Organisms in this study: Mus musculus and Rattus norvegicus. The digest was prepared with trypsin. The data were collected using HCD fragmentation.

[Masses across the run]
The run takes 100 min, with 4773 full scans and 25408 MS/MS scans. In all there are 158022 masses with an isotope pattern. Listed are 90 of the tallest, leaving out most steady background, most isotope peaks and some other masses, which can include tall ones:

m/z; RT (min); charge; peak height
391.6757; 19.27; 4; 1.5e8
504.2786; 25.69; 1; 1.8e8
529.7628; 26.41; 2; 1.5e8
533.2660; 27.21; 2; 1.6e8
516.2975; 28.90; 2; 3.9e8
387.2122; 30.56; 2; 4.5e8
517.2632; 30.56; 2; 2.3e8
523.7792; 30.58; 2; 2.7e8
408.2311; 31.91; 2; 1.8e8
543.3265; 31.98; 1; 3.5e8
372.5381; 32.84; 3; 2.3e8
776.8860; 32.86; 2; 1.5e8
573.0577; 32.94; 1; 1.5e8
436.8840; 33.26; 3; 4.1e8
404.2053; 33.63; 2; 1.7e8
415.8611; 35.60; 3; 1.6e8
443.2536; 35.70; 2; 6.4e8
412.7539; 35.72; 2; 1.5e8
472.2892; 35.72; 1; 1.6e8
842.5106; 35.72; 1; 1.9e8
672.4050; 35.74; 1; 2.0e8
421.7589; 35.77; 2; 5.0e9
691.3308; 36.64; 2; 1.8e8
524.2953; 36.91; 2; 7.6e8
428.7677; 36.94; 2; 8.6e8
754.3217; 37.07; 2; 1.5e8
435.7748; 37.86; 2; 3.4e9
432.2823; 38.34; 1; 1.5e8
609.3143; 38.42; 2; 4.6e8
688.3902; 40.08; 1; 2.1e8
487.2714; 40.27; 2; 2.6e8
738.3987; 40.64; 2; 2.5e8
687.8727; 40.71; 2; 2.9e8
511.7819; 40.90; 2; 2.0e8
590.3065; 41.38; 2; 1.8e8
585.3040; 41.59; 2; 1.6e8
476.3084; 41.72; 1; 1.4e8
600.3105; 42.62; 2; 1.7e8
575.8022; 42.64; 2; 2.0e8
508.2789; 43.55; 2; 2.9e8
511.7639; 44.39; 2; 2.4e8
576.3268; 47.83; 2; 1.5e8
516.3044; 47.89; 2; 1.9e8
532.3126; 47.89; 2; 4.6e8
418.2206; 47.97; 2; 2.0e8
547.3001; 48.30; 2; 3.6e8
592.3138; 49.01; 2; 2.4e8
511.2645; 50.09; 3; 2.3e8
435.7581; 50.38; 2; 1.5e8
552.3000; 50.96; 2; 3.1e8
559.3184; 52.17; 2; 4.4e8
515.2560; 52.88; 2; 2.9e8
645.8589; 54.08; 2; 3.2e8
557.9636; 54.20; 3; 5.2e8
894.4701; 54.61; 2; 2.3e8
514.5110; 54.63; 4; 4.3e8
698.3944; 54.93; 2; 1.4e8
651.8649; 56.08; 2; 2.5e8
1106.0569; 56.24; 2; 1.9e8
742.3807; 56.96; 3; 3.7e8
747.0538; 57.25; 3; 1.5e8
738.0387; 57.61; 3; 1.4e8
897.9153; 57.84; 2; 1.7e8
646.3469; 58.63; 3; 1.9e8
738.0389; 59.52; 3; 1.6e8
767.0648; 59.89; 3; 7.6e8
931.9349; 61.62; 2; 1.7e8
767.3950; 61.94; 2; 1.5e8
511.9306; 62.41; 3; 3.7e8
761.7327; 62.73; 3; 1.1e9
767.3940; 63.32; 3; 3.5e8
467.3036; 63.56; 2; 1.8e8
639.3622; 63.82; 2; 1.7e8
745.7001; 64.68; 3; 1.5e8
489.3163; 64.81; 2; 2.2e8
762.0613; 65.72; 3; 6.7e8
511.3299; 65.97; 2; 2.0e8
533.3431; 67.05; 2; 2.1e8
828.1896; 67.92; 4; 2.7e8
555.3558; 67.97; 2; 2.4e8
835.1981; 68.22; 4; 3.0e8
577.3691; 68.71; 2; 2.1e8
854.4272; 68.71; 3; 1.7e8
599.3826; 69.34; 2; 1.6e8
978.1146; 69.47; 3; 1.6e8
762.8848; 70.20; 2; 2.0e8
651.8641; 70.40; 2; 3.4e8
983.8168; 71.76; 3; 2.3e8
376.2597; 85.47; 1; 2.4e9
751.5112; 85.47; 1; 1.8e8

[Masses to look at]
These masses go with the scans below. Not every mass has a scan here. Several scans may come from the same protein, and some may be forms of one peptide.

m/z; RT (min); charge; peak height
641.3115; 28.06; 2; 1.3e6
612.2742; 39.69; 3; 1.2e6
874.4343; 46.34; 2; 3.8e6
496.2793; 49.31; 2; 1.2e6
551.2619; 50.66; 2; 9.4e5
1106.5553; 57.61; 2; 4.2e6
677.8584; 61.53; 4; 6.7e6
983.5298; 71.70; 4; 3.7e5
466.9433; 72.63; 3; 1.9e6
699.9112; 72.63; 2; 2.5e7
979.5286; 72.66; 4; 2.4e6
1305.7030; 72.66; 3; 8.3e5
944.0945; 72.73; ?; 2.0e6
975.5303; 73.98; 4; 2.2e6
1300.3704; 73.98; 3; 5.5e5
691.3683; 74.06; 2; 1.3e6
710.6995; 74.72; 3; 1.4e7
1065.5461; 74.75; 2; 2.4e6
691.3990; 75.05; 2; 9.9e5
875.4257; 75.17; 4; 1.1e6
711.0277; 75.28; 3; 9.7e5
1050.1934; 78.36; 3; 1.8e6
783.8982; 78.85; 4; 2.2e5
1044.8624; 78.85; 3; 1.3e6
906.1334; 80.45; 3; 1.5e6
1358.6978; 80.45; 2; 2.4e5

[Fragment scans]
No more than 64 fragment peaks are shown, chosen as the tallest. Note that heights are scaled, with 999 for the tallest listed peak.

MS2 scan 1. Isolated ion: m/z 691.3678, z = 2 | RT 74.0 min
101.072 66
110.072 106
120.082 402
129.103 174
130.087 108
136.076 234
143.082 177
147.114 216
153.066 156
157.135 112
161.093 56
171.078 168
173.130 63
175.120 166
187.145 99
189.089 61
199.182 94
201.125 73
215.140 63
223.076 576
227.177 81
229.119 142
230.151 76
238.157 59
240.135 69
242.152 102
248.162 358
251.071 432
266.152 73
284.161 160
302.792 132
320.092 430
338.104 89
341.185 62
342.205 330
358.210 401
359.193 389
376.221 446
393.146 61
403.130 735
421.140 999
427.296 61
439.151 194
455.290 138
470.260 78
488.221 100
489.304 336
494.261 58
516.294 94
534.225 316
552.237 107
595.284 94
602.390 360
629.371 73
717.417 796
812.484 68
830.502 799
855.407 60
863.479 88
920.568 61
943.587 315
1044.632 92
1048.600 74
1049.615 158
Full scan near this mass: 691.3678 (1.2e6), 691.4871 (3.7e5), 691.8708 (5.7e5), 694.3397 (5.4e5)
Identified fragments:
b(4)-H2O+	421.140
y(7)+	830.502
y(6)+	717.417
a(2)+	223.076
y(3)+	376.221
b(2)+	251.071
b(3)-H2O+	320.092
y(3)-H2O+	358.210
y(3)-NH3+	359.193
y(5)+	602.390
y(2)+	248.162
y(4)+	489.304
internal LLD	342.205
b(5)-H2O+	534.225
y(8)+	943.587
y(1)+	147.114
b(4)+	439.151
y(1)-H2O+	129.103
internal ST-H2O	171.078
internal LD	229.119
internal LLDL	455.290
y(1)-NH3+	130.087
b(5)+	552.237
internal IQ	242.152
internal TL-CO	187.145
internal LL-CO	199.182
y(9)+	1044.632
b(3)+	338.104
internal LL	227.177
internal DLIQ	470.260
y(2)-H2O+	230.151
internal LD-CO	201.125
y(7)-H2O+	812.484
imm Q	101.072
internal TL	215.140
internal ST	189.089
internal ST-CO	161.093
Top candidate: C(triox)VSTLLDLIQTK (prob. 0.85); or anything else (prob. 0.15)
Protein: AP-2 complex subunit beta (Ap2b1, Q9DBG3, Mus musculus) (or a close relative)

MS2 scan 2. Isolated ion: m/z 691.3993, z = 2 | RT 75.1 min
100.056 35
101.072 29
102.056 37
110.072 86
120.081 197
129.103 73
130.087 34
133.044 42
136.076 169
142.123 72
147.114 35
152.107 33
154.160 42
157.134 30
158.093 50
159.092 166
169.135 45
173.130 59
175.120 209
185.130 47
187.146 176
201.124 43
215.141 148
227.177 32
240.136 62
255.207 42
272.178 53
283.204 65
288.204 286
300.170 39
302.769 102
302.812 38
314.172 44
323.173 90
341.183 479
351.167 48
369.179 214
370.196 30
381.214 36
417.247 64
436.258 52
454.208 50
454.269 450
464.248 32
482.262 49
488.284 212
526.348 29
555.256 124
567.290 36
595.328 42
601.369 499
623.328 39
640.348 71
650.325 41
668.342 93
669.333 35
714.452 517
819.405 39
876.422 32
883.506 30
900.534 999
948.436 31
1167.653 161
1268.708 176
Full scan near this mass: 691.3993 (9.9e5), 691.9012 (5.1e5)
Identified fragments:
y(7)+	900.534
y(6)+	714.452
y(5)+	601.369
a(4)+	341.183
a(5)+	454.269
y(2)+	288.204
b(4)+	369.179
y(4)+	488.284
y(1)+	175.120
y(11)+	1268.708
a(2)+	187.146
imm W	159.092
y(10)+	1167.653
b(2)+	215.141
b(6)+	668.342
a(6)+	640.348
y(3)+	417.247
internal IW-CO	272.178
internal N(-nh3)GIW	454.208
y(1)-NH3+	158.093
b(5)+	482.262
b(4)-H2O+	351.167
internal LA	185.130
internal LAE	314.172
internal IW	300.170
imm E	102.056
internal IL	227.177
b(5)-H2O+	464.248
y(7)-NH3+	883.506
internal LA-CO	157.134
Top candidate: LTN(-nh3)GIWILAELR (prob. 0.75); or anything else (prob. 0.25)
Protein: AP-2 complex subunit beta (Ap2b1, Q9DBG3, Mus musculus), if the peptide is right

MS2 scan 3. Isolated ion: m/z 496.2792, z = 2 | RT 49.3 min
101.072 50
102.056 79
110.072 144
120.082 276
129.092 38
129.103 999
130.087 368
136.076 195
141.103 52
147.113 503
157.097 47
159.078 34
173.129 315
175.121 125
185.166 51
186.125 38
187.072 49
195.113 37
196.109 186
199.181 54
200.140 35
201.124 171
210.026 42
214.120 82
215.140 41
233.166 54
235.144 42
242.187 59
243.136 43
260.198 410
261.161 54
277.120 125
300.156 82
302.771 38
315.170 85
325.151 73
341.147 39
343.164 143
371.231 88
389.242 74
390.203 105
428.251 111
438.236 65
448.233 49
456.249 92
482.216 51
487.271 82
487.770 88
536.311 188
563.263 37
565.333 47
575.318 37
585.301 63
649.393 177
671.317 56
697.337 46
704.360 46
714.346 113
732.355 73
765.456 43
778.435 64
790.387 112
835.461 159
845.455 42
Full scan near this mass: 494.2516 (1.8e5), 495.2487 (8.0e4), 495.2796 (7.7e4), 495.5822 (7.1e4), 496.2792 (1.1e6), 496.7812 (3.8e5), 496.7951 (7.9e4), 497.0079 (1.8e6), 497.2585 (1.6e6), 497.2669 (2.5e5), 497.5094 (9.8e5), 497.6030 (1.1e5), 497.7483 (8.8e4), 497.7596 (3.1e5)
Identified fragments:
a(1)+	129.103
y(1)+	147.113
y(2)+	260.198
y(1)-NH3+	130.087
imm F	120.082
y(4)+	536.311
b(2)-H2O+	196.109
y(5)+	649.393
y(7)+	835.461
b(3)+	343.164
internal FE	277.120
b(6)-H2O+	714.346
a(4)+	428.251
internal EIF	390.203
b(4)+	456.249
precursor-NH3++	487.770
y(3)-H2O+	371.231
a(3)+	315.170
precursor-H2O++	487.271
internal GEI	300.156
b(2)+	214.120
imm E	102.056
y(3)+	389.242
b(3)-H2O+	325.151
b(6)+	732.355
b(4)-H2O+	438.236
y(6)+	778.435
b(5)-H2O+	585.301
y(2)-H2O+	242.187
internal IF-CO	233.166
internal IF	261.161
internal GE	187.072
b(1)+	157.097
a(6)+	704.360
internal EI	243.136
internal EI-CO	215.140
a(2)+	186.125
internal GE-CO	159.078
Top candidate: (fo)-KGEIFELK (prob. 0.90)
Protein: AP-2 complex subunit beta (Ap2b1, Q9DBG3, Mus musculus) (or a close relative)

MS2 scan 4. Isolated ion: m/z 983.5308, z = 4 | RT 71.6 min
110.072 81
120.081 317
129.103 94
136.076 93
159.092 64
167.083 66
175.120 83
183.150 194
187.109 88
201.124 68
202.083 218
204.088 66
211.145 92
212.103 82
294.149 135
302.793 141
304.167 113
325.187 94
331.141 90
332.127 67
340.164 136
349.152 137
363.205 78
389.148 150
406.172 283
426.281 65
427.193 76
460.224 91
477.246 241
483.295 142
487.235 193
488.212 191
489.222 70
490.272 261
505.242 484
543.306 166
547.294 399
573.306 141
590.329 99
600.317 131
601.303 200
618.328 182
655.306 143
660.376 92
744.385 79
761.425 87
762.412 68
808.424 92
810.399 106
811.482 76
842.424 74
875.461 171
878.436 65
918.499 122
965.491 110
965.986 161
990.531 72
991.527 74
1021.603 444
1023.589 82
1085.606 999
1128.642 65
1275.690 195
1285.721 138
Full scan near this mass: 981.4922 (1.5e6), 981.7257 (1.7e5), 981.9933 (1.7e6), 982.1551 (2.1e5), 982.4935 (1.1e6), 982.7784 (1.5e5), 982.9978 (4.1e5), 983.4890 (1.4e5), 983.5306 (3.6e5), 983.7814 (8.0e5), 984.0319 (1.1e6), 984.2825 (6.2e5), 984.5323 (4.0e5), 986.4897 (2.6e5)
Identified fragments:
y(10)+	1085.606
b(5)+	505.242
y(10)-CH4SO+	1021.603
y(5)+	547.294
imm F	120.081
b(4)+	406.172
y(4)+	490.272
a(5)+	477.246
b(2)+	202.083
b(6)-NH3+	601.303
internal IP-CO	183.150
b(5)-H2O+	487.235
b(5)-NH3+	488.212
b(6)+	618.328
y(8)+	875.461
y(10)++	543.306
b(4)-NH3+	389.148
internal PNQSID	655.306
y(5)-CH4SO+	483.295
y(12)+	1285.721
b(3)+	349.152
internal PNQ	340.164
y(2)+	294.149
b(6)-H2O+	600.317
internal FGV	304.167
a(6)+	590.329
y(1)-H2O+	129.103
internal PLN	325.187
y(6)+	660.376
internal IP	211.145
b(16)-NH3++	808.424
b(3)-H2O+	331.141
internal VS	187.109
y(7)+	761.425
internal PN	212.103
imm H	110.072
internal PNQS	427.193
internal SI	201.124
b(3)-NH3+	332.127
Top candidate: NSFGVIPSTPLAIHTPLM(ox)PNQSIDVSLPLNTLGPVM(ox)K (prob. 0.90)
Protein: AP-2 complex subunit beta (Ap2b1, Q9DBG3, Mus musculus)

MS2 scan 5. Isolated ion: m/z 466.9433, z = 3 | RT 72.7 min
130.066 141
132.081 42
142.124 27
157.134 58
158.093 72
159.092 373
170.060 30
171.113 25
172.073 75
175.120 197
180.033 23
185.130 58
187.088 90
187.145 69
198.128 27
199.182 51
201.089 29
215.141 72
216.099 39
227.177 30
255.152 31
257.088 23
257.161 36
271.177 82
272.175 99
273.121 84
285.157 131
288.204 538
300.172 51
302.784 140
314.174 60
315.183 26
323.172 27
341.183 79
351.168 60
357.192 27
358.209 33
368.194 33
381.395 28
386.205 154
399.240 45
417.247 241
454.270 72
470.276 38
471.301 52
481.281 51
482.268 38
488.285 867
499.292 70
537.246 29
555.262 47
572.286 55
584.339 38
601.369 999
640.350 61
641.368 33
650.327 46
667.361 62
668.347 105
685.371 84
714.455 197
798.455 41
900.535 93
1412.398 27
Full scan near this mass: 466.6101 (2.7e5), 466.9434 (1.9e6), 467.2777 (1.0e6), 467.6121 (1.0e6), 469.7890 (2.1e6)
Identified fragments:
y(5)+	601.369
y(4)+	488.285
y(2)+	288.204
imm W	159.092
y(3)+	417.247
y(1)+	175.120
y(6)+	714.455
b(4)+	386.205
internal NGI	285.157
b(6)-NH3+	668.347
internal IW-CO	272.175
y(7)+	900.535
internal TNG	273.121
b(6)+	685.371
y(2)-NH3+	271.177
internal NG	172.073
y(1)-NH3+	158.093
b(2)+	215.141
b(5)+	499.292
a(2)+	187.145
b(6)-H2O+	667.361
internal LAE	314.174
internal LA	185.130
internal LA-CO	157.134
internal IW	300.172
internal IL-CO	199.182
b(5)-H2O+	481.281
y(3)-H2O+	399.240
b(7)+	798.455
internal TN	216.099
y(4)-H2O+	470.276
y(5)-NH3+	584.339
b(5)-NH3+	482.268
b(4)-H2O+	368.194
a(4)+	358.209
internal IL	227.177
internal AE	201.089
internal GIW	357.192
internal GI	171.113
Top candidate: LTNGIWILAELR (prob. 0.99)
Protein: AP-2 complex subunit beta (Ap2b1, Q9DBG3, Mus musculus)

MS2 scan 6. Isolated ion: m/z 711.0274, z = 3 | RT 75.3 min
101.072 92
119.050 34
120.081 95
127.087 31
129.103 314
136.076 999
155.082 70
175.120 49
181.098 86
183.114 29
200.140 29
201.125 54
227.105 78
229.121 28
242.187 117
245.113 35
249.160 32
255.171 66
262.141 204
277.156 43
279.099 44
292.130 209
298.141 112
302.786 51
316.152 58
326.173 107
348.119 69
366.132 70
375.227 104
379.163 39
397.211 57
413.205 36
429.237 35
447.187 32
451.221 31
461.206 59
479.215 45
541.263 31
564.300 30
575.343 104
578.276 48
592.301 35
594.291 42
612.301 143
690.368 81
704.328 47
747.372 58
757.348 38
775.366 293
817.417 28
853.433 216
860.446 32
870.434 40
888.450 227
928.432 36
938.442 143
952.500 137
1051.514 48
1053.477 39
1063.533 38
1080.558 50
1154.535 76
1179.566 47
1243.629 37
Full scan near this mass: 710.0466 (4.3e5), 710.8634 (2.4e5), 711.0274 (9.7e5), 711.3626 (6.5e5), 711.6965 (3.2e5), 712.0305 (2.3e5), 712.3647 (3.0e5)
Identified fragments:
imm Y	136.076
b(7)+	775.366
b(8)+	888.450
y(7)+	853.433
internal QY	292.130
y(2)+	262.141
b(6)+	612.301
y(8)+	952.500
internal LK	242.187
b(3)+	298.141
internal PEV	326.173
y(5)+	575.343
y(3)+	375.227
imm Q	101.072
y(6)+	690.368
internal PE	227.105
internal YDS	366.132
internal YDS-H2O	348.119
internal EVS	316.152
a(7)+	747.372
b(4)+	397.211
internal SI	201.125
y(9)+	1080.558
b(9)+	1051.514
b(10)+	1179.566
internal PEVSQY	704.328
internal YDSI	479.215
internal YD	279.099
internal YI	277.156
b(6)-H2O+	594.291
b(8)-H2O+	870.434
internal SQY	379.163
y(9)-NH3+	1063.533
b(7)-H2O+	757.348
y(10)+	1243.629
internal PEVS	413.205
internal DSIL	429.237
y(2)-NH3+	245.113
internal YI-CO	249.160
internal PEVSQ	541.263
internal SI-H2O	183.114
internal EV	229.121
Top candidate: APEVSQYIYQVYDSILKN(deam) (prob. 0.99)
Protein: AP-2 complex subunit beta (Ap2b1, Q9DBG3, Mus musculus)

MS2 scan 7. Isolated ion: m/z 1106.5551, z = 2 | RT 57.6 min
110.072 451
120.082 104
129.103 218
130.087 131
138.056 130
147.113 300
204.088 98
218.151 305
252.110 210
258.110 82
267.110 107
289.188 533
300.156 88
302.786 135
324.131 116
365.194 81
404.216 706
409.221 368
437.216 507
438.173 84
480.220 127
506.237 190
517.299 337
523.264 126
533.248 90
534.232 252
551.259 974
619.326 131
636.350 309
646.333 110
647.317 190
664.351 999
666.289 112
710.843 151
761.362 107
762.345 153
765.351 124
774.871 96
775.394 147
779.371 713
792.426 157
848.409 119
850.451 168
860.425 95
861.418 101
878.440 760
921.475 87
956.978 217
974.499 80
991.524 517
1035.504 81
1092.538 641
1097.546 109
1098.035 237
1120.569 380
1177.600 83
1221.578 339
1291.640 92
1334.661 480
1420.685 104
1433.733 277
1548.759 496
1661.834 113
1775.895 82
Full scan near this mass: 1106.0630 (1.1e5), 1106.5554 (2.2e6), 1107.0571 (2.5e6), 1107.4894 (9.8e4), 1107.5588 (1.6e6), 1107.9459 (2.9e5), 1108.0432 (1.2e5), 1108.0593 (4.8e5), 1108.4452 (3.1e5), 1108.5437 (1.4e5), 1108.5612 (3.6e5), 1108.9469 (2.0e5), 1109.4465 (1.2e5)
Identified fragments:
b(5)+	551.259
y(4)+	404.216
y(10)+	1092.538
y(3)+	289.188
b(4)+	437.216
y(12)+	1334.661
imm H	110.072
a(4)+	409.221
y(11)+	1221.578
y(5)+	517.299
y(2)+	218.151
y(1)+	147.113
y(13)+	1433.733
b(5)-NH3+	534.232
y(1)-H2O+	129.103
internal HN	252.110
b(6)-NH3+	647.317
y(7)+	792.426
y(7)-NH3+	775.394
y(1)-NH3+	130.087
a(5)+	523.264
internal GEH	324.131
b(6)-H2O+	646.333
precursor-NH3++	1097.546
b(7)-NH3+	761.362
internal EH	267.110
imm F	120.082
b(8)-NH3+	860.425
b(5)-H2O+	533.248
b(3)+	300.156
y(8)+	921.475
internal GEHN	438.173
internal EQ	258.110
internal HNI	365.194
Top candidate: LGEHNINVLEGNEQFIDAAK at M+1 (prob. 0.75); or LGEHNIDVLEGNEQFINAAK at M+1 (prob. 0.15)

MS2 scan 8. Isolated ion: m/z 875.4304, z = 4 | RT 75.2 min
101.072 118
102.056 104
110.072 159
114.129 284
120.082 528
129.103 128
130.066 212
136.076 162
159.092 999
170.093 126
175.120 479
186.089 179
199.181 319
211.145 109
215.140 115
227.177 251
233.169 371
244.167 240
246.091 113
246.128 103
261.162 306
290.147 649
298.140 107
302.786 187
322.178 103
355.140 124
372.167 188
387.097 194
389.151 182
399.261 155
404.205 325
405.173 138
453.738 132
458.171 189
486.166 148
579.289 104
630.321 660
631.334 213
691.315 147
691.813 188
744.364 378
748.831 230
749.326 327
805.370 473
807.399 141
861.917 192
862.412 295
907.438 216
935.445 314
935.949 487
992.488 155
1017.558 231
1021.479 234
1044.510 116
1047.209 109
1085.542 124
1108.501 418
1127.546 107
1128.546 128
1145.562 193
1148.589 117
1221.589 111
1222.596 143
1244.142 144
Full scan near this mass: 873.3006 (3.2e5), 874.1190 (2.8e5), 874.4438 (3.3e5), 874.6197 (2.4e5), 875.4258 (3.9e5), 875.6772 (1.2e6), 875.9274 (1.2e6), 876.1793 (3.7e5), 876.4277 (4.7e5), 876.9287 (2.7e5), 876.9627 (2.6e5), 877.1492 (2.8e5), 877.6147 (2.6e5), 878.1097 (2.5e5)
Identified fragments:
imm W	159.092
y(5)+	630.321
y(2)+	290.147
imm F	120.082
y(15)++ isotope	935.949
y(1)+	175.120
y(13)++	805.370
y(9)+	1108.501
y(6)+	744.364
y(12)++ isotope	749.326
a(2)+	199.181
y(15)++	935.445
internal IF	261.162
y(14)++ isotope	862.412
b(2)+	227.177
y(8)+	1021.479
y(12)++	748.831
y(7)+	907.438
b(10)+	1145.562
y(14)++	861.917
internal WGQ	372.167
y(11)++ isotope	691.813
internal LDC(cam)	389.151
internal GQ	186.089
imm Y	136.076
b(4)+	399.261
y(11)++	691.315
y(10)+ isotope	1222.596
y(3)+	405.173
b(10)-NH3+	1128.546
imm Q	101.072
internal LT	215.140
y(10)+	1221.589
b(10)-H2O+	1127.546
imm E	102.056
Top candidate: LLTALNEC(cam)TEWGQIFILDC(cam)LSNYNPKDDR (prob. 0.99)
Protein: AP-2 complex subunit beta (Ap2b1, Q9DBG3, Mus musculus)

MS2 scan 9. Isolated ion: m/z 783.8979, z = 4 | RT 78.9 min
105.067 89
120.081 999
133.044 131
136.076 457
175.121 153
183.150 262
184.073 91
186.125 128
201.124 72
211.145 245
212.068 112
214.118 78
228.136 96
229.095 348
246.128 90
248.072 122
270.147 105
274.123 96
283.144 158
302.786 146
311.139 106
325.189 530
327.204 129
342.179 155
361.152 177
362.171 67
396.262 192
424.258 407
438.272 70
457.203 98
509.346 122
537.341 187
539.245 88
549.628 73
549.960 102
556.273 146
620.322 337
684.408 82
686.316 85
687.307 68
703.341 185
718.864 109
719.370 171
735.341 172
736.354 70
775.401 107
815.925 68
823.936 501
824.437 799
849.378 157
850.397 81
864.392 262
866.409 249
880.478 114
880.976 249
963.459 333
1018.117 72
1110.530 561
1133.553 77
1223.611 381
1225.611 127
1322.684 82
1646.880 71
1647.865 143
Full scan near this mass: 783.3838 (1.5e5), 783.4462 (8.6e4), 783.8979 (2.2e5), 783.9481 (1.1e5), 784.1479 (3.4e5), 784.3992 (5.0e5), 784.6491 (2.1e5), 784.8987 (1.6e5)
Identified fragments:
imm F	120.081
y(14)++ isotope	824.437
y(9)+	1110.530
internal PLN	325.189
y(14)++	823.936
imm Y	136.076
internal PLNV	424.258
y(10)+	1223.611
b(2)+	229.095
y(5)+	620.322
y(8)+	963.459
y(7)+	864.392
internal IP-CO	183.150
b(7)+	866.409
internal IP	211.145
internal PLNVL	537.341
b(6)+	703.341
y(6)+	735.341
y(12)++ isotope	719.370
internal FY-CO	283.144
b(7)-NH3+	849.378
b(3)+	342.179
y(1)+	175.121
b(5)+	556.273
imm C(cam)	133.044
internal LNV	327.204
internal GK	186.125
internal SC(cam)	248.072
y(15)++	880.478
b(2)-NH3+	212.068
y(12)++	718.864
y(13)++	775.401
internal FY	311.139
y(14)+++ isotope	549.960
b(4)+	457.203
internal NI	228.136
internal C(cam)L	274.123
internal C(cam)L-CO	246.128
b(5)-NH3+	539.245
b(6)-NH3+	686.316
y(11)+	1322.684
internal PLNVLF	684.408
internal NV	214.118
y(14)+++	549.628
y(14)+	1646.880
internal IPLN	438.272
internal DVF	362.171
Top candidate: NNIDVFYFSC(cam)LIPLNVLFVEDGKMER (prob. 0.99)
Protein: AP-2 complex subunit beta (Ap2b1, Q9DBG3, Mus musculus)

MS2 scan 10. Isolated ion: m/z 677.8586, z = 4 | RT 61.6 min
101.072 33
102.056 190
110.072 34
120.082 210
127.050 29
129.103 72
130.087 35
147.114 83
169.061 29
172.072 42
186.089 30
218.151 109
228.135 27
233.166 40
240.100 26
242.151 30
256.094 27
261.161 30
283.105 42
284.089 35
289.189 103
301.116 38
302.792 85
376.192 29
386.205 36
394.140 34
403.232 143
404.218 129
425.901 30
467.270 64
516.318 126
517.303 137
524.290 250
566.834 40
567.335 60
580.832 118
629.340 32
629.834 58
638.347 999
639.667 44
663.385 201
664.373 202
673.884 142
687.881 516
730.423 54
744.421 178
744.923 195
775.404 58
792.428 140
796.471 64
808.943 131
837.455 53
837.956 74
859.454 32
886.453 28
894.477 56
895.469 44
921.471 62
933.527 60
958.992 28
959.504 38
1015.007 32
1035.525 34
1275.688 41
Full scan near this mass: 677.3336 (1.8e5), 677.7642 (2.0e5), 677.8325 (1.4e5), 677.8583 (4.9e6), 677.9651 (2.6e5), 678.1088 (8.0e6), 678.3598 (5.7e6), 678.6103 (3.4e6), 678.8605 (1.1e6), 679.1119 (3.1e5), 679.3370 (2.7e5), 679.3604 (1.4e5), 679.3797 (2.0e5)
Identified fragments: none made
Top candidate: unidentified

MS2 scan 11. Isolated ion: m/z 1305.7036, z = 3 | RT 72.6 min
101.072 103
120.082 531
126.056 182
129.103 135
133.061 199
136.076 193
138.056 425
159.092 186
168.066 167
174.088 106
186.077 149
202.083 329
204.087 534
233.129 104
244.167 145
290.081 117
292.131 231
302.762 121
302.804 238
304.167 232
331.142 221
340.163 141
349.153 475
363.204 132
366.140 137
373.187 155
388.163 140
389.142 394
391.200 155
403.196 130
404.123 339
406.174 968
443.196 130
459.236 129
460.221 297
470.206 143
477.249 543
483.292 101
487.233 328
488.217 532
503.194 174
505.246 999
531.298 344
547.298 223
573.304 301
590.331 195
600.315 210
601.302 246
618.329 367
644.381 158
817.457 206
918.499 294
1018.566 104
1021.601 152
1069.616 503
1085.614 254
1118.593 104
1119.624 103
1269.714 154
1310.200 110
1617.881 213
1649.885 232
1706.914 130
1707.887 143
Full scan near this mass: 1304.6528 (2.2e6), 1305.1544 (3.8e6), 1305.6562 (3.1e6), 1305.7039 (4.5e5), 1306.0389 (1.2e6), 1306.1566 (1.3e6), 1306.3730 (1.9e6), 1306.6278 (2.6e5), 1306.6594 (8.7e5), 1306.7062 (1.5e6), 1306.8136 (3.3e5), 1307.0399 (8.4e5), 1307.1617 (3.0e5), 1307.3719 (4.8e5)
Relative to scan 4, this peptide measures about 16.01 Da lighter. Shared peaks include scan 4's b(2)+, b(3)+, b(4)+, b(5)+ and b(6)+. Shifted by that mass: scan 4's y(5)+ to 531.298, y(6)+ to 644.381, y(10)+ to 1069.616.
Identified fragments:
b(5)+	505.246
b(4)+	406.174
a(5)+	477.249
b(5)-NH3+	488.217
imm F	120.082
y(10)+	1069.616
b(3)+	349.153
b(6)+	618.329
y(5)+	531.298
b(2)+	202.083
b(5)-H2O+	487.233
b(6)-NH3+	601.302
internal FGV	304.167
internal SFG	292.131
b(3)-H2O+	331.142
b(6)-H2O+	600.315
a(6)+	590.331
y(6)+	644.381
internal SFGV	391.200
internal PNQ	340.163
b(4)-H2O+	388.163
y(1)-H2O+	129.103
a(2)+	174.088
imm Q	101.072
Top candidate: NSFGVIPSTPLAIHTPLM(ox)PNQSIDVSLPLNTLGPVMK (prob. 0.90)
Protein: AP-2 complex subunit beta (Ap2b1, Q9DBG3, Mus musculus)

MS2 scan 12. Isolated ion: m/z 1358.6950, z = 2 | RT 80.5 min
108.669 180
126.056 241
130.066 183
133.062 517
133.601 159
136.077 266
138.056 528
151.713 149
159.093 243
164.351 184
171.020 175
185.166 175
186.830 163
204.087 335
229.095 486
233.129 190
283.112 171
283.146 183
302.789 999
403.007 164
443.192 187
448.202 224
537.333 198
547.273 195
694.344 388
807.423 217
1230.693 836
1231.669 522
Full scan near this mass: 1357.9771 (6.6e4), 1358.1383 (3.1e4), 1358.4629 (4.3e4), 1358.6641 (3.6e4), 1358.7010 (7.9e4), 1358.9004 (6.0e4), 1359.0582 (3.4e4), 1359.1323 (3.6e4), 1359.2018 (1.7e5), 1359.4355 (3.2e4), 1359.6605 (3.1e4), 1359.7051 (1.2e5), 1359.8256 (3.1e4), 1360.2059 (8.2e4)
Relative to scan 9, the neutral mass is about 416.19 Da lighter. The peaks in common include scan 9's b(2)+. Moved by the same mass: scan 9's y(7)+ to 448.202 (y(4)+ here), y(8)+ to 547.273 (y(5)+ here), y(9)+ to 694.344 (y(6)+ here), y(10)+ to 807.423 (y(7)+ here), y(14)+ to 1230.693 (y(11)+ here).
Identified fragments:
y(11)+	1230.693
b(2)+	229.095
y(6)+	694.344
imm Y	136.077
y(4)+	448.202
y(7)+	807.423
y(5)+	547.273
Top candidate: NNIDVFYFSC(cam)LIPLNVLFVEDGK (prob. 0.90)
Protein: AP-2 complex subunit beta (Ap2b1, Q9DBG3, Mus musculus)

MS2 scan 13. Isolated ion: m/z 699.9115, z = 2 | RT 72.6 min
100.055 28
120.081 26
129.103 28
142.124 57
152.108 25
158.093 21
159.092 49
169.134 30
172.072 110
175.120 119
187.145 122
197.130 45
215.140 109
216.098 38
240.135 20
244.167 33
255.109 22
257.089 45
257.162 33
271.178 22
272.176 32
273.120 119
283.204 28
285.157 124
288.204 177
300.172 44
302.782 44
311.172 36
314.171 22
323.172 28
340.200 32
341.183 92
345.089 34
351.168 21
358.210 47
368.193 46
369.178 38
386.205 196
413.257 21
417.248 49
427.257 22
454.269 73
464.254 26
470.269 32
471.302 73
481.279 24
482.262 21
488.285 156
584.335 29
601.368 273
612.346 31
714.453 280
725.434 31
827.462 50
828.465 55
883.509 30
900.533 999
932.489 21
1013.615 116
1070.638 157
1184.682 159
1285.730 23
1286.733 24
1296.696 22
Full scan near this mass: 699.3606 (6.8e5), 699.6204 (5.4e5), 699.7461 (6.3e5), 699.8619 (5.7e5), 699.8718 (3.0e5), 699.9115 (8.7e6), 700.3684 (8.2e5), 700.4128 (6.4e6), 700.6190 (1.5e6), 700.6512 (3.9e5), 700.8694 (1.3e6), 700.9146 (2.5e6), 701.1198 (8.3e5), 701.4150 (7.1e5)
The same neutral mass as scan 5, at another charge and at about the same time. The peaks in common include scan 5's b(4)+, y(1)+, y(2)+, y(3)+, y(4)+, y(5)+, y(6)+ and y(7)+.
Identified fragments:
y(7)+	900.533
y(6)+	714.453
y(5)+	601.368
b(4)+	386.205
y(2)+	288.204
y(10)+	1184.682
y(9)+	1070.638
y(4)+	488.285
internal NGI	285.157
a(2)+	187.145
y(1)+	175.120
internal TNG	273.120
y(8)+	1013.615
internal NG	172.072
b(2)+	215.140
y(3)+	417.248
imm W	159.092
a(4)+	358.210
b(4)-H2O+	368.193
b(2)-H2O+	197.130
internal IW	300.172
b(4)-NH3+	369.178
internal TN	216.098
b(3)-H2O+	311.172
internal IW-CO	272.176
y(4)-H2O+	470.269
y(7)-NH3+	883.509
y(11)+ isotope	1286.733
b(5)-H2O+	481.279
y(11)+	1285.730
internal TNG-H2O	255.109
internal ILAE	427.257
internal LAE	314.171
y(2)-NH3+	271.178
b(5)-NH3+	482.262
internal IWI	413.257
y(1)-NH3+	158.093
Top candidate: LTNGIWILAELR (prob. 0.99)
Protein: AP-2 complex subunit beta (Ap2b1, Q9DBG3, Mus musculus)

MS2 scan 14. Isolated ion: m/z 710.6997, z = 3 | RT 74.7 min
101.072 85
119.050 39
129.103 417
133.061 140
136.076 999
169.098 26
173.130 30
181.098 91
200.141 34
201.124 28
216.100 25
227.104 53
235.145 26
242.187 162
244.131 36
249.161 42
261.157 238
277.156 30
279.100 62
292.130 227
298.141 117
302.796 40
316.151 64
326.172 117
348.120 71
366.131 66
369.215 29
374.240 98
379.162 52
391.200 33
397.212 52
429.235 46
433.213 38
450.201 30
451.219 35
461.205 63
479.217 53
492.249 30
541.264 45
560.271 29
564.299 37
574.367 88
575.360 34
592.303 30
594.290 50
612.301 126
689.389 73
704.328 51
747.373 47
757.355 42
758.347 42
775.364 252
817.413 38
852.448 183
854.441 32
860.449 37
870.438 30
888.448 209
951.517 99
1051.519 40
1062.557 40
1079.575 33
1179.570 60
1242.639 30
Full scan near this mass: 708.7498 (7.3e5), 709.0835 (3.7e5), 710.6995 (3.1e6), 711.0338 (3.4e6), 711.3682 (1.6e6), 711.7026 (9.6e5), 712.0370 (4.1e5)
Compared with scan 6, this peptide measures about 0.98 Da lighter. Recurring here: scan 6's b(3)+, b(4)+, b(6)+, b(7)+, b(8)+, b(9)+ and b(10)+. Shifted by that mass: that scan's y(2)+ to 261.157, y(3)+ to 374.240, y(6)+ to 689.389, y(7)+ to 852.448, y(8)+ to 951.517.
Identified fragments:
imm Y	136.076
b(7)+	775.364
y(2)+	261.157
internal QY	292.130
b(8)+	888.448
y(7)+	852.448
internal LK	242.187
y(1)+	133.061
b(6)+	612.301
b(3)+	298.141
internal PEV	326.172
y(8)+	951.517
y(3)+	374.240
imm Q	101.072
y(6)+	689.389
internal YDS-H2O	348.120
internal YDS	366.131
internal EVS	316.151
internal YD	279.100
b(10)+	1179.570
internal PE	227.104
internal YDSI	479.217
b(4)+	397.212
internal SQY	379.162
internal PEVSQY	704.328
b(6)-H2O+	594.290
a(7)+	747.373
internal DSIL	429.235
internal PEVSQ	541.264
internal YI-CO	249.161
b(7)-NH3+	758.347
b(7)-H2O+	757.355
b(9)+	1051.519
y(9)-NH3+	1062.557
a(8)+	860.449
y(2)-NH3+	244.131
y(9)+	1079.575
internal YQV	391.200
internal YI	277.156
internal SQYI	492.249
b(8)-H2O+	870.438
y(10)+	1242.639
internal SI-CO	173.130
a(4)+	369.215
internal SI	201.124
b(2)+	169.098
internal SQ	216.100
Top candidate: APEVSQYIYQVYDSILKN (prob. 0.99)
Protein: AP-2 complex subunit beta (Ap2b1, Q9DBG3, Mus musculus)

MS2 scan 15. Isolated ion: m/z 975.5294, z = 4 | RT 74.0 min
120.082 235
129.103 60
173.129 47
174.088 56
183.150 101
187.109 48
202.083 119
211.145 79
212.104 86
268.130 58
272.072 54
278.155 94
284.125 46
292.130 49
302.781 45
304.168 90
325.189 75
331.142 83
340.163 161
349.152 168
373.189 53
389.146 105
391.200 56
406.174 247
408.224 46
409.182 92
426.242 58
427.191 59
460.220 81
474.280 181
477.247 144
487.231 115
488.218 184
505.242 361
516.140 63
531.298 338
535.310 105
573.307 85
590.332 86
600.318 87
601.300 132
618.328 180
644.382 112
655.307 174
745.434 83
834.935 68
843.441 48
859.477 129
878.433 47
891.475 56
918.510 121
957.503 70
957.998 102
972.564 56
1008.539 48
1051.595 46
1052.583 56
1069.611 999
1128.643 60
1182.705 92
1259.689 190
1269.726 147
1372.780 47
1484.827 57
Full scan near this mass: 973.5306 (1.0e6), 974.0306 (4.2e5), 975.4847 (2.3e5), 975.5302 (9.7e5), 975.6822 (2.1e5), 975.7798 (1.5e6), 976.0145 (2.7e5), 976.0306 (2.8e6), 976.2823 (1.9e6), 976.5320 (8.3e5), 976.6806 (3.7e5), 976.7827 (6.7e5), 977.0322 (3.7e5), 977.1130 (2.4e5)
Compared with scan 11, this peptide measures about 16.00 Da lighter. The peaks in common include that scan's b(2)+, b(3)+, b(4)+, b(5)+, b(6)+, y(5)+, y(6)+ and y(10)+.
Identified fragments:
y(10)+	1069.611
b(5)+	505.242
y(5)+	531.298
b(4)+	406.174
imm F	120.082
b(5)-NH3+	488.218
y(4)+	474.280
b(6)+	618.328
internal PNQSID	655.307
b(3)+	349.152
internal PNQ	340.163
y(12)+	1269.726
a(5)+	477.247
b(6)-NH3+	601.300
y(8)+	859.477
b(2)+	202.083
b(5)-H2O+	487.231
y(6)+	644.382
y(10)++	535.310
b(4)-NH3+	389.146
internal IP-CO	183.150
y(2)+	278.155
y(11)+	1182.705
internal FGV	304.168
b(6)-H2O+	600.318
internal PN	212.104
a(6)+	590.332
y(7)+	745.434
b(3)-H2O+	331.142
internal IP	211.145
internal PLN	325.189
y(1)-H2O+	129.103
internal SFGV	391.200
y(10)-NH3+	1052.583
y(9)+	972.564
a(2)+	174.088
internal SFG	292.130
internal VS	187.109
y(10)-H2O+	1051.595
Top candidate: NSFGVIPSTPLAIHTPLMPNQSIDVSLPLNTLGPVMK (prob. 0.90)
Protein: AP-2 complex subunit beta (Ap2b1, Q9DBG3, Mus musculus)

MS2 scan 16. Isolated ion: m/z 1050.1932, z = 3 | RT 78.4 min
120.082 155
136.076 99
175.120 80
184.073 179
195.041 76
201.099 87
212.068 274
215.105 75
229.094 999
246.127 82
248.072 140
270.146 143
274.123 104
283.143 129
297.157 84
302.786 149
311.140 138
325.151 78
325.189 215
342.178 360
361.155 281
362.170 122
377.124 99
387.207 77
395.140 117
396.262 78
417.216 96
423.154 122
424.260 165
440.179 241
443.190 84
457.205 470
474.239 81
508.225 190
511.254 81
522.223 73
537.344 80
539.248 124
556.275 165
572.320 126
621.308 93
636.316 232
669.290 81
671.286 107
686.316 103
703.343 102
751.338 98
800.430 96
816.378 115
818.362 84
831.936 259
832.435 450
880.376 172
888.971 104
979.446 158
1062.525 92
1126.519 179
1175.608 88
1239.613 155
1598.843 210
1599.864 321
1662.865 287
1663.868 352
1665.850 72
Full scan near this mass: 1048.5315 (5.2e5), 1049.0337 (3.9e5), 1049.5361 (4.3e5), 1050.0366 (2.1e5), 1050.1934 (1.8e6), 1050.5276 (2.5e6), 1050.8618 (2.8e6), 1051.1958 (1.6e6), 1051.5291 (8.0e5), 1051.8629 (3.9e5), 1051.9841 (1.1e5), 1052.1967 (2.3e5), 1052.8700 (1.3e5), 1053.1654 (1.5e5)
Against scan 9, the neutral mass is about 16.00 Da heavier. The peaks in common include scan 9's b(2)+, b(3)+, b(4)+, b(5)+, b(6)+ and y(1)+. Shifted by that mass: scan 9's y(5)+ to 636.316, y(6)+ to 751.338, y(7)+ to 880.376, y(8)+ to 979.446, y(9)+ to 1126.519.
Identified fragments:
b(2)+	229.094
b(4)+	457.205
y(14)++ isotope	832.435
b(3)+	342.178
y(14)+ isotope	1663.868
y(14)+	1662.865
internal SC(cam)L	361.155
b(2)-NH3+	212.068
y(14)++	831.936
b(4)-NH3+	440.179
y(5)+	636.316
internal PLN	325.189
internal FSC(cam)L	508.225
y(9)+	1126.519
y(7)+	880.376
internal PLNV	424.260
b(5)+	556.275
y(8)+	979.446
y(10)+	1239.613
imm F	120.082
internal SC(cam)	248.072
internal FY	311.140
internal FY-CO	283.143
y(5)-CH4SO+	572.320
b(5)-NH3+	539.248
internal DVF	362.170
internal FSC(cam)	395.140
internal C(cam)L	274.123
b(6)-NH3+	686.316
b(6)+	703.343
imm Y	136.076
y(6)+	751.338
y(9)-CH4SO+	1062.525
y(10)-CH4SO+	1175.608
a(2)+	201.099
internal C(cam)L-CO	246.127
internal SC(cam)LI	474.239
y(1)+	175.120
internal PLNVL	537.344
b(3)-NH3+	325.151
internal C(cam)LI	387.207
internal DV	215.105
Top candidate: NNIDVFYFSC(cam)LIPLNVLFVEDGKM(ox)ER (prob. 0.99)
Protein: AP-2 complex subunit beta (Ap2b1, Q9DBG3, Mus musculus)

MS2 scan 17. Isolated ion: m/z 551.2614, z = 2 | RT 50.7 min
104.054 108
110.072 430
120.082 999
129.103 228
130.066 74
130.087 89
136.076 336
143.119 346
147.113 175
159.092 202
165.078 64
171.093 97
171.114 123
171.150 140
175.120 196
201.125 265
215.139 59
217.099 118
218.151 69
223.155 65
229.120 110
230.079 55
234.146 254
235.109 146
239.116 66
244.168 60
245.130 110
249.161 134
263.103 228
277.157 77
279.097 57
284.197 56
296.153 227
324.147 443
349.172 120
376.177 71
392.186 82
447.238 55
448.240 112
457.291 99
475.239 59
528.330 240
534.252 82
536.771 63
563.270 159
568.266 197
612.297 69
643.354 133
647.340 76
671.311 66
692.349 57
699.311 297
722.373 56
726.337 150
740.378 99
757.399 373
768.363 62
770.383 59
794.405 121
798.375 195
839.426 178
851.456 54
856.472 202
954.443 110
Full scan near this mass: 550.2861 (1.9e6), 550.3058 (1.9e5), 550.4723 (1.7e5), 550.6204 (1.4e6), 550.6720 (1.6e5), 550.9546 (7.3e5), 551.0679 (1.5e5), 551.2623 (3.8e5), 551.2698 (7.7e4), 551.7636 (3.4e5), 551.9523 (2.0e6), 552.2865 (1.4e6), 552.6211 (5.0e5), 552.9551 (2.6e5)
Identified fragments:
imm F	120.082
imm Y	136.076
y(2)+	234.146
y(1)-H2O+	129.103
b(2)+	263.103
y(7)+	839.426
y(1)+	147.113
y(5)+	563.270
y(6)+	726.337
a(2)+	235.109
y(3)+	349.172
y(4)+	448.240
y(8)+	954.443
y(1)-NH3+	130.087
internal DLY	392.186
Top candidate: FDLYDVDSK (prob. 0.99)
Protein: Copine-5 (Cpne5, Q8JZW4, Mus musculus) (or a close relative)
Probably co-isolated: HWPFMVVNDAGRPK [z=3] - y(2)+ 244.168, b(2)+ 324.147, y(4)+ 457.291, y(5)+ 528.330, b(4)+ 568.266, y(6)+ 643.354, b(5)+ 699.311, y(7)+ 757.399, b(6)+ 798.375, y(8)+ 856.472

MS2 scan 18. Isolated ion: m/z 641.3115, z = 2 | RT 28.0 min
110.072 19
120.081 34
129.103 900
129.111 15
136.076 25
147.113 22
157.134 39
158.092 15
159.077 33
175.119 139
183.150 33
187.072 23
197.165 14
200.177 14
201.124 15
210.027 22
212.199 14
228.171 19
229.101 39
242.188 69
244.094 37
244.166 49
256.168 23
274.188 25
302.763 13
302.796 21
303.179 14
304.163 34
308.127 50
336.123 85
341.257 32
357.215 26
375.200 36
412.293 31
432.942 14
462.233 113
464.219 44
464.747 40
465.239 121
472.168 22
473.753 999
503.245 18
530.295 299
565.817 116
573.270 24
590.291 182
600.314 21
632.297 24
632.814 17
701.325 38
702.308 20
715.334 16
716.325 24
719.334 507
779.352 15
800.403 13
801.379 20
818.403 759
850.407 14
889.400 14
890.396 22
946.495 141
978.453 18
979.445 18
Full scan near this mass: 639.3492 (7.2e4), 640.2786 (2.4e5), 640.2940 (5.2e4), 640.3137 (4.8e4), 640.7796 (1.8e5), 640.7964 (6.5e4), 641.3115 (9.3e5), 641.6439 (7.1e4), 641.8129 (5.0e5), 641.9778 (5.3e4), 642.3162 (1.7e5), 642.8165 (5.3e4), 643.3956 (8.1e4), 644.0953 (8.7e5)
Identified fragments:
y(8)++	473.753
y(7)+	818.403
y(6)+	719.334
y(9)++	530.295
y(5)+	590.291
y(8)+	946.495
y(1)+	175.119
y(8)-NH3++	465.239
y(10)++	565.817
y(4)+	462.233
b(3)+	336.123
internal IK	242.188
a(3)+	308.127
b(4)+	464.219
y(8)-H2O++	464.747
y(6)-H2O+	701.325
y(3)+	375.200
y(2)+	304.163
internal SA	159.077
internal IKV	341.257
internal AIKV	412.293
internal KVE	357.215
y(5)-NH3+	573.270
b(8)-NH3+	890.396
y(7)-NH3+	801.379
y(6)-NH3+	702.308
internal KV	228.171
b(9)+	978.453
y(1)-NH3+	158.092
internal KV-CO	200.177
Top candidate: C(triox)AIKVEQSAER (prob. 0.90)
Protein: AP-2 complex subunit beta (Ap2b1, Q9DBG3, Mus musculus) (or a close relative)

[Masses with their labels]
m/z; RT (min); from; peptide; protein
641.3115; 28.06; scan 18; C(triox)AIKVEQSAER; Ap2b1 (or a close relative)
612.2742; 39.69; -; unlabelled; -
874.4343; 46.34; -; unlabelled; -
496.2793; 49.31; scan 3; (fo)-KGEIFELK; Ap2b1 (or a close relative)
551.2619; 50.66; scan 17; FDLYDVDSK; Cpne5 (or a close relative)
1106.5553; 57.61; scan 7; LGEHNINVLEGNEQFIDAAK at M+1 (uncertain); -
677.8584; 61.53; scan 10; unlabelled; -
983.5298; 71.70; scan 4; NSFGVIPSTPLAIHTPLM(ox)PNQSIDVSLPLNTLGPVM(ox)K; Ap2b1
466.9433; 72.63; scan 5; LTNGIWILAELR; Ap2b1
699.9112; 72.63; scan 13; LTNGIWILAELR; Ap2b1
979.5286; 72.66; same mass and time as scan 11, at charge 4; NSFGVIPSTPLAIHTPLM(ox)PNQSIDVSLPLNTLGPVMK; Ap2b1
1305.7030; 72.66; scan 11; NSFGVIPSTPLAIHTPLM(ox)PNQSIDVSLPLNTLGPVMK; Ap2b1
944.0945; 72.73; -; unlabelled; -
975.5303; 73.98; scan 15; NSFGVIPSTPLAIHTPLMPNQSIDVSLPLNTLGPVMK; Ap2b1
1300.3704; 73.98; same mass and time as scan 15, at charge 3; NSFGVIPSTPLAIHTPLMPNQSIDVSLPLNTLGPVMK; Ap2b1
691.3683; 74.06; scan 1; C(triox)VSTLLDLIQTK; Ap2b1 (or a close relative)
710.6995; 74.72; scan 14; APEVSQYIYQVYDSILKN; Ap2b1
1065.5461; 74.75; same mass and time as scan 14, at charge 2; APEVSQYIYQVYDSILKN; Ap2b1
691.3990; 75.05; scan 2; LTN(-nh3)GIWILAELR (uncertain); Ap2b1, if the peptide is right
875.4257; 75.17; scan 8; LLTALNEC(cam)TEWGQIFILDC(cam)LSNYNPKDDR; Ap2b1
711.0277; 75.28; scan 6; APEVSQYIYQVYDSILKN(deam); Ap2b1
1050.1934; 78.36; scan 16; NNIDVFYFSC(cam)LIPLNVLFVEDGKM(ox)ER; Ap2b1
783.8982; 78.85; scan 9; NNIDVFYFSC(cam)LIPLNVLFVEDGKMER; Ap2b1
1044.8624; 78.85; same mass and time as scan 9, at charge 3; NNIDVFYFSC(cam)LIPLNVLFVEDGKMER; Ap2b1
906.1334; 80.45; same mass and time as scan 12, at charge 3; NNIDVFYFSC(cam)LIPLNVLFVEDGK; Ap2b1
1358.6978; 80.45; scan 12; NNIDVFYFSC(cam)LIPLNVLFVEDGK; Ap2b1

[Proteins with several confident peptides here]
- Scans 1, 3, 4, 5, 6, 8, 9, 11, 12, 13, 14, 15, 16 and 18: 9 peptides of AP-2 complex subunit beta (Ap2b1, Q9DBG3, Mus musculus). These scans cover residues 12-19, 207-235, 380-402, 760-796, 809-834, 893-904 and 920-937 of its 937 residues. 3 of the peptides could also come from a close relative. Scan 2 may belong here too.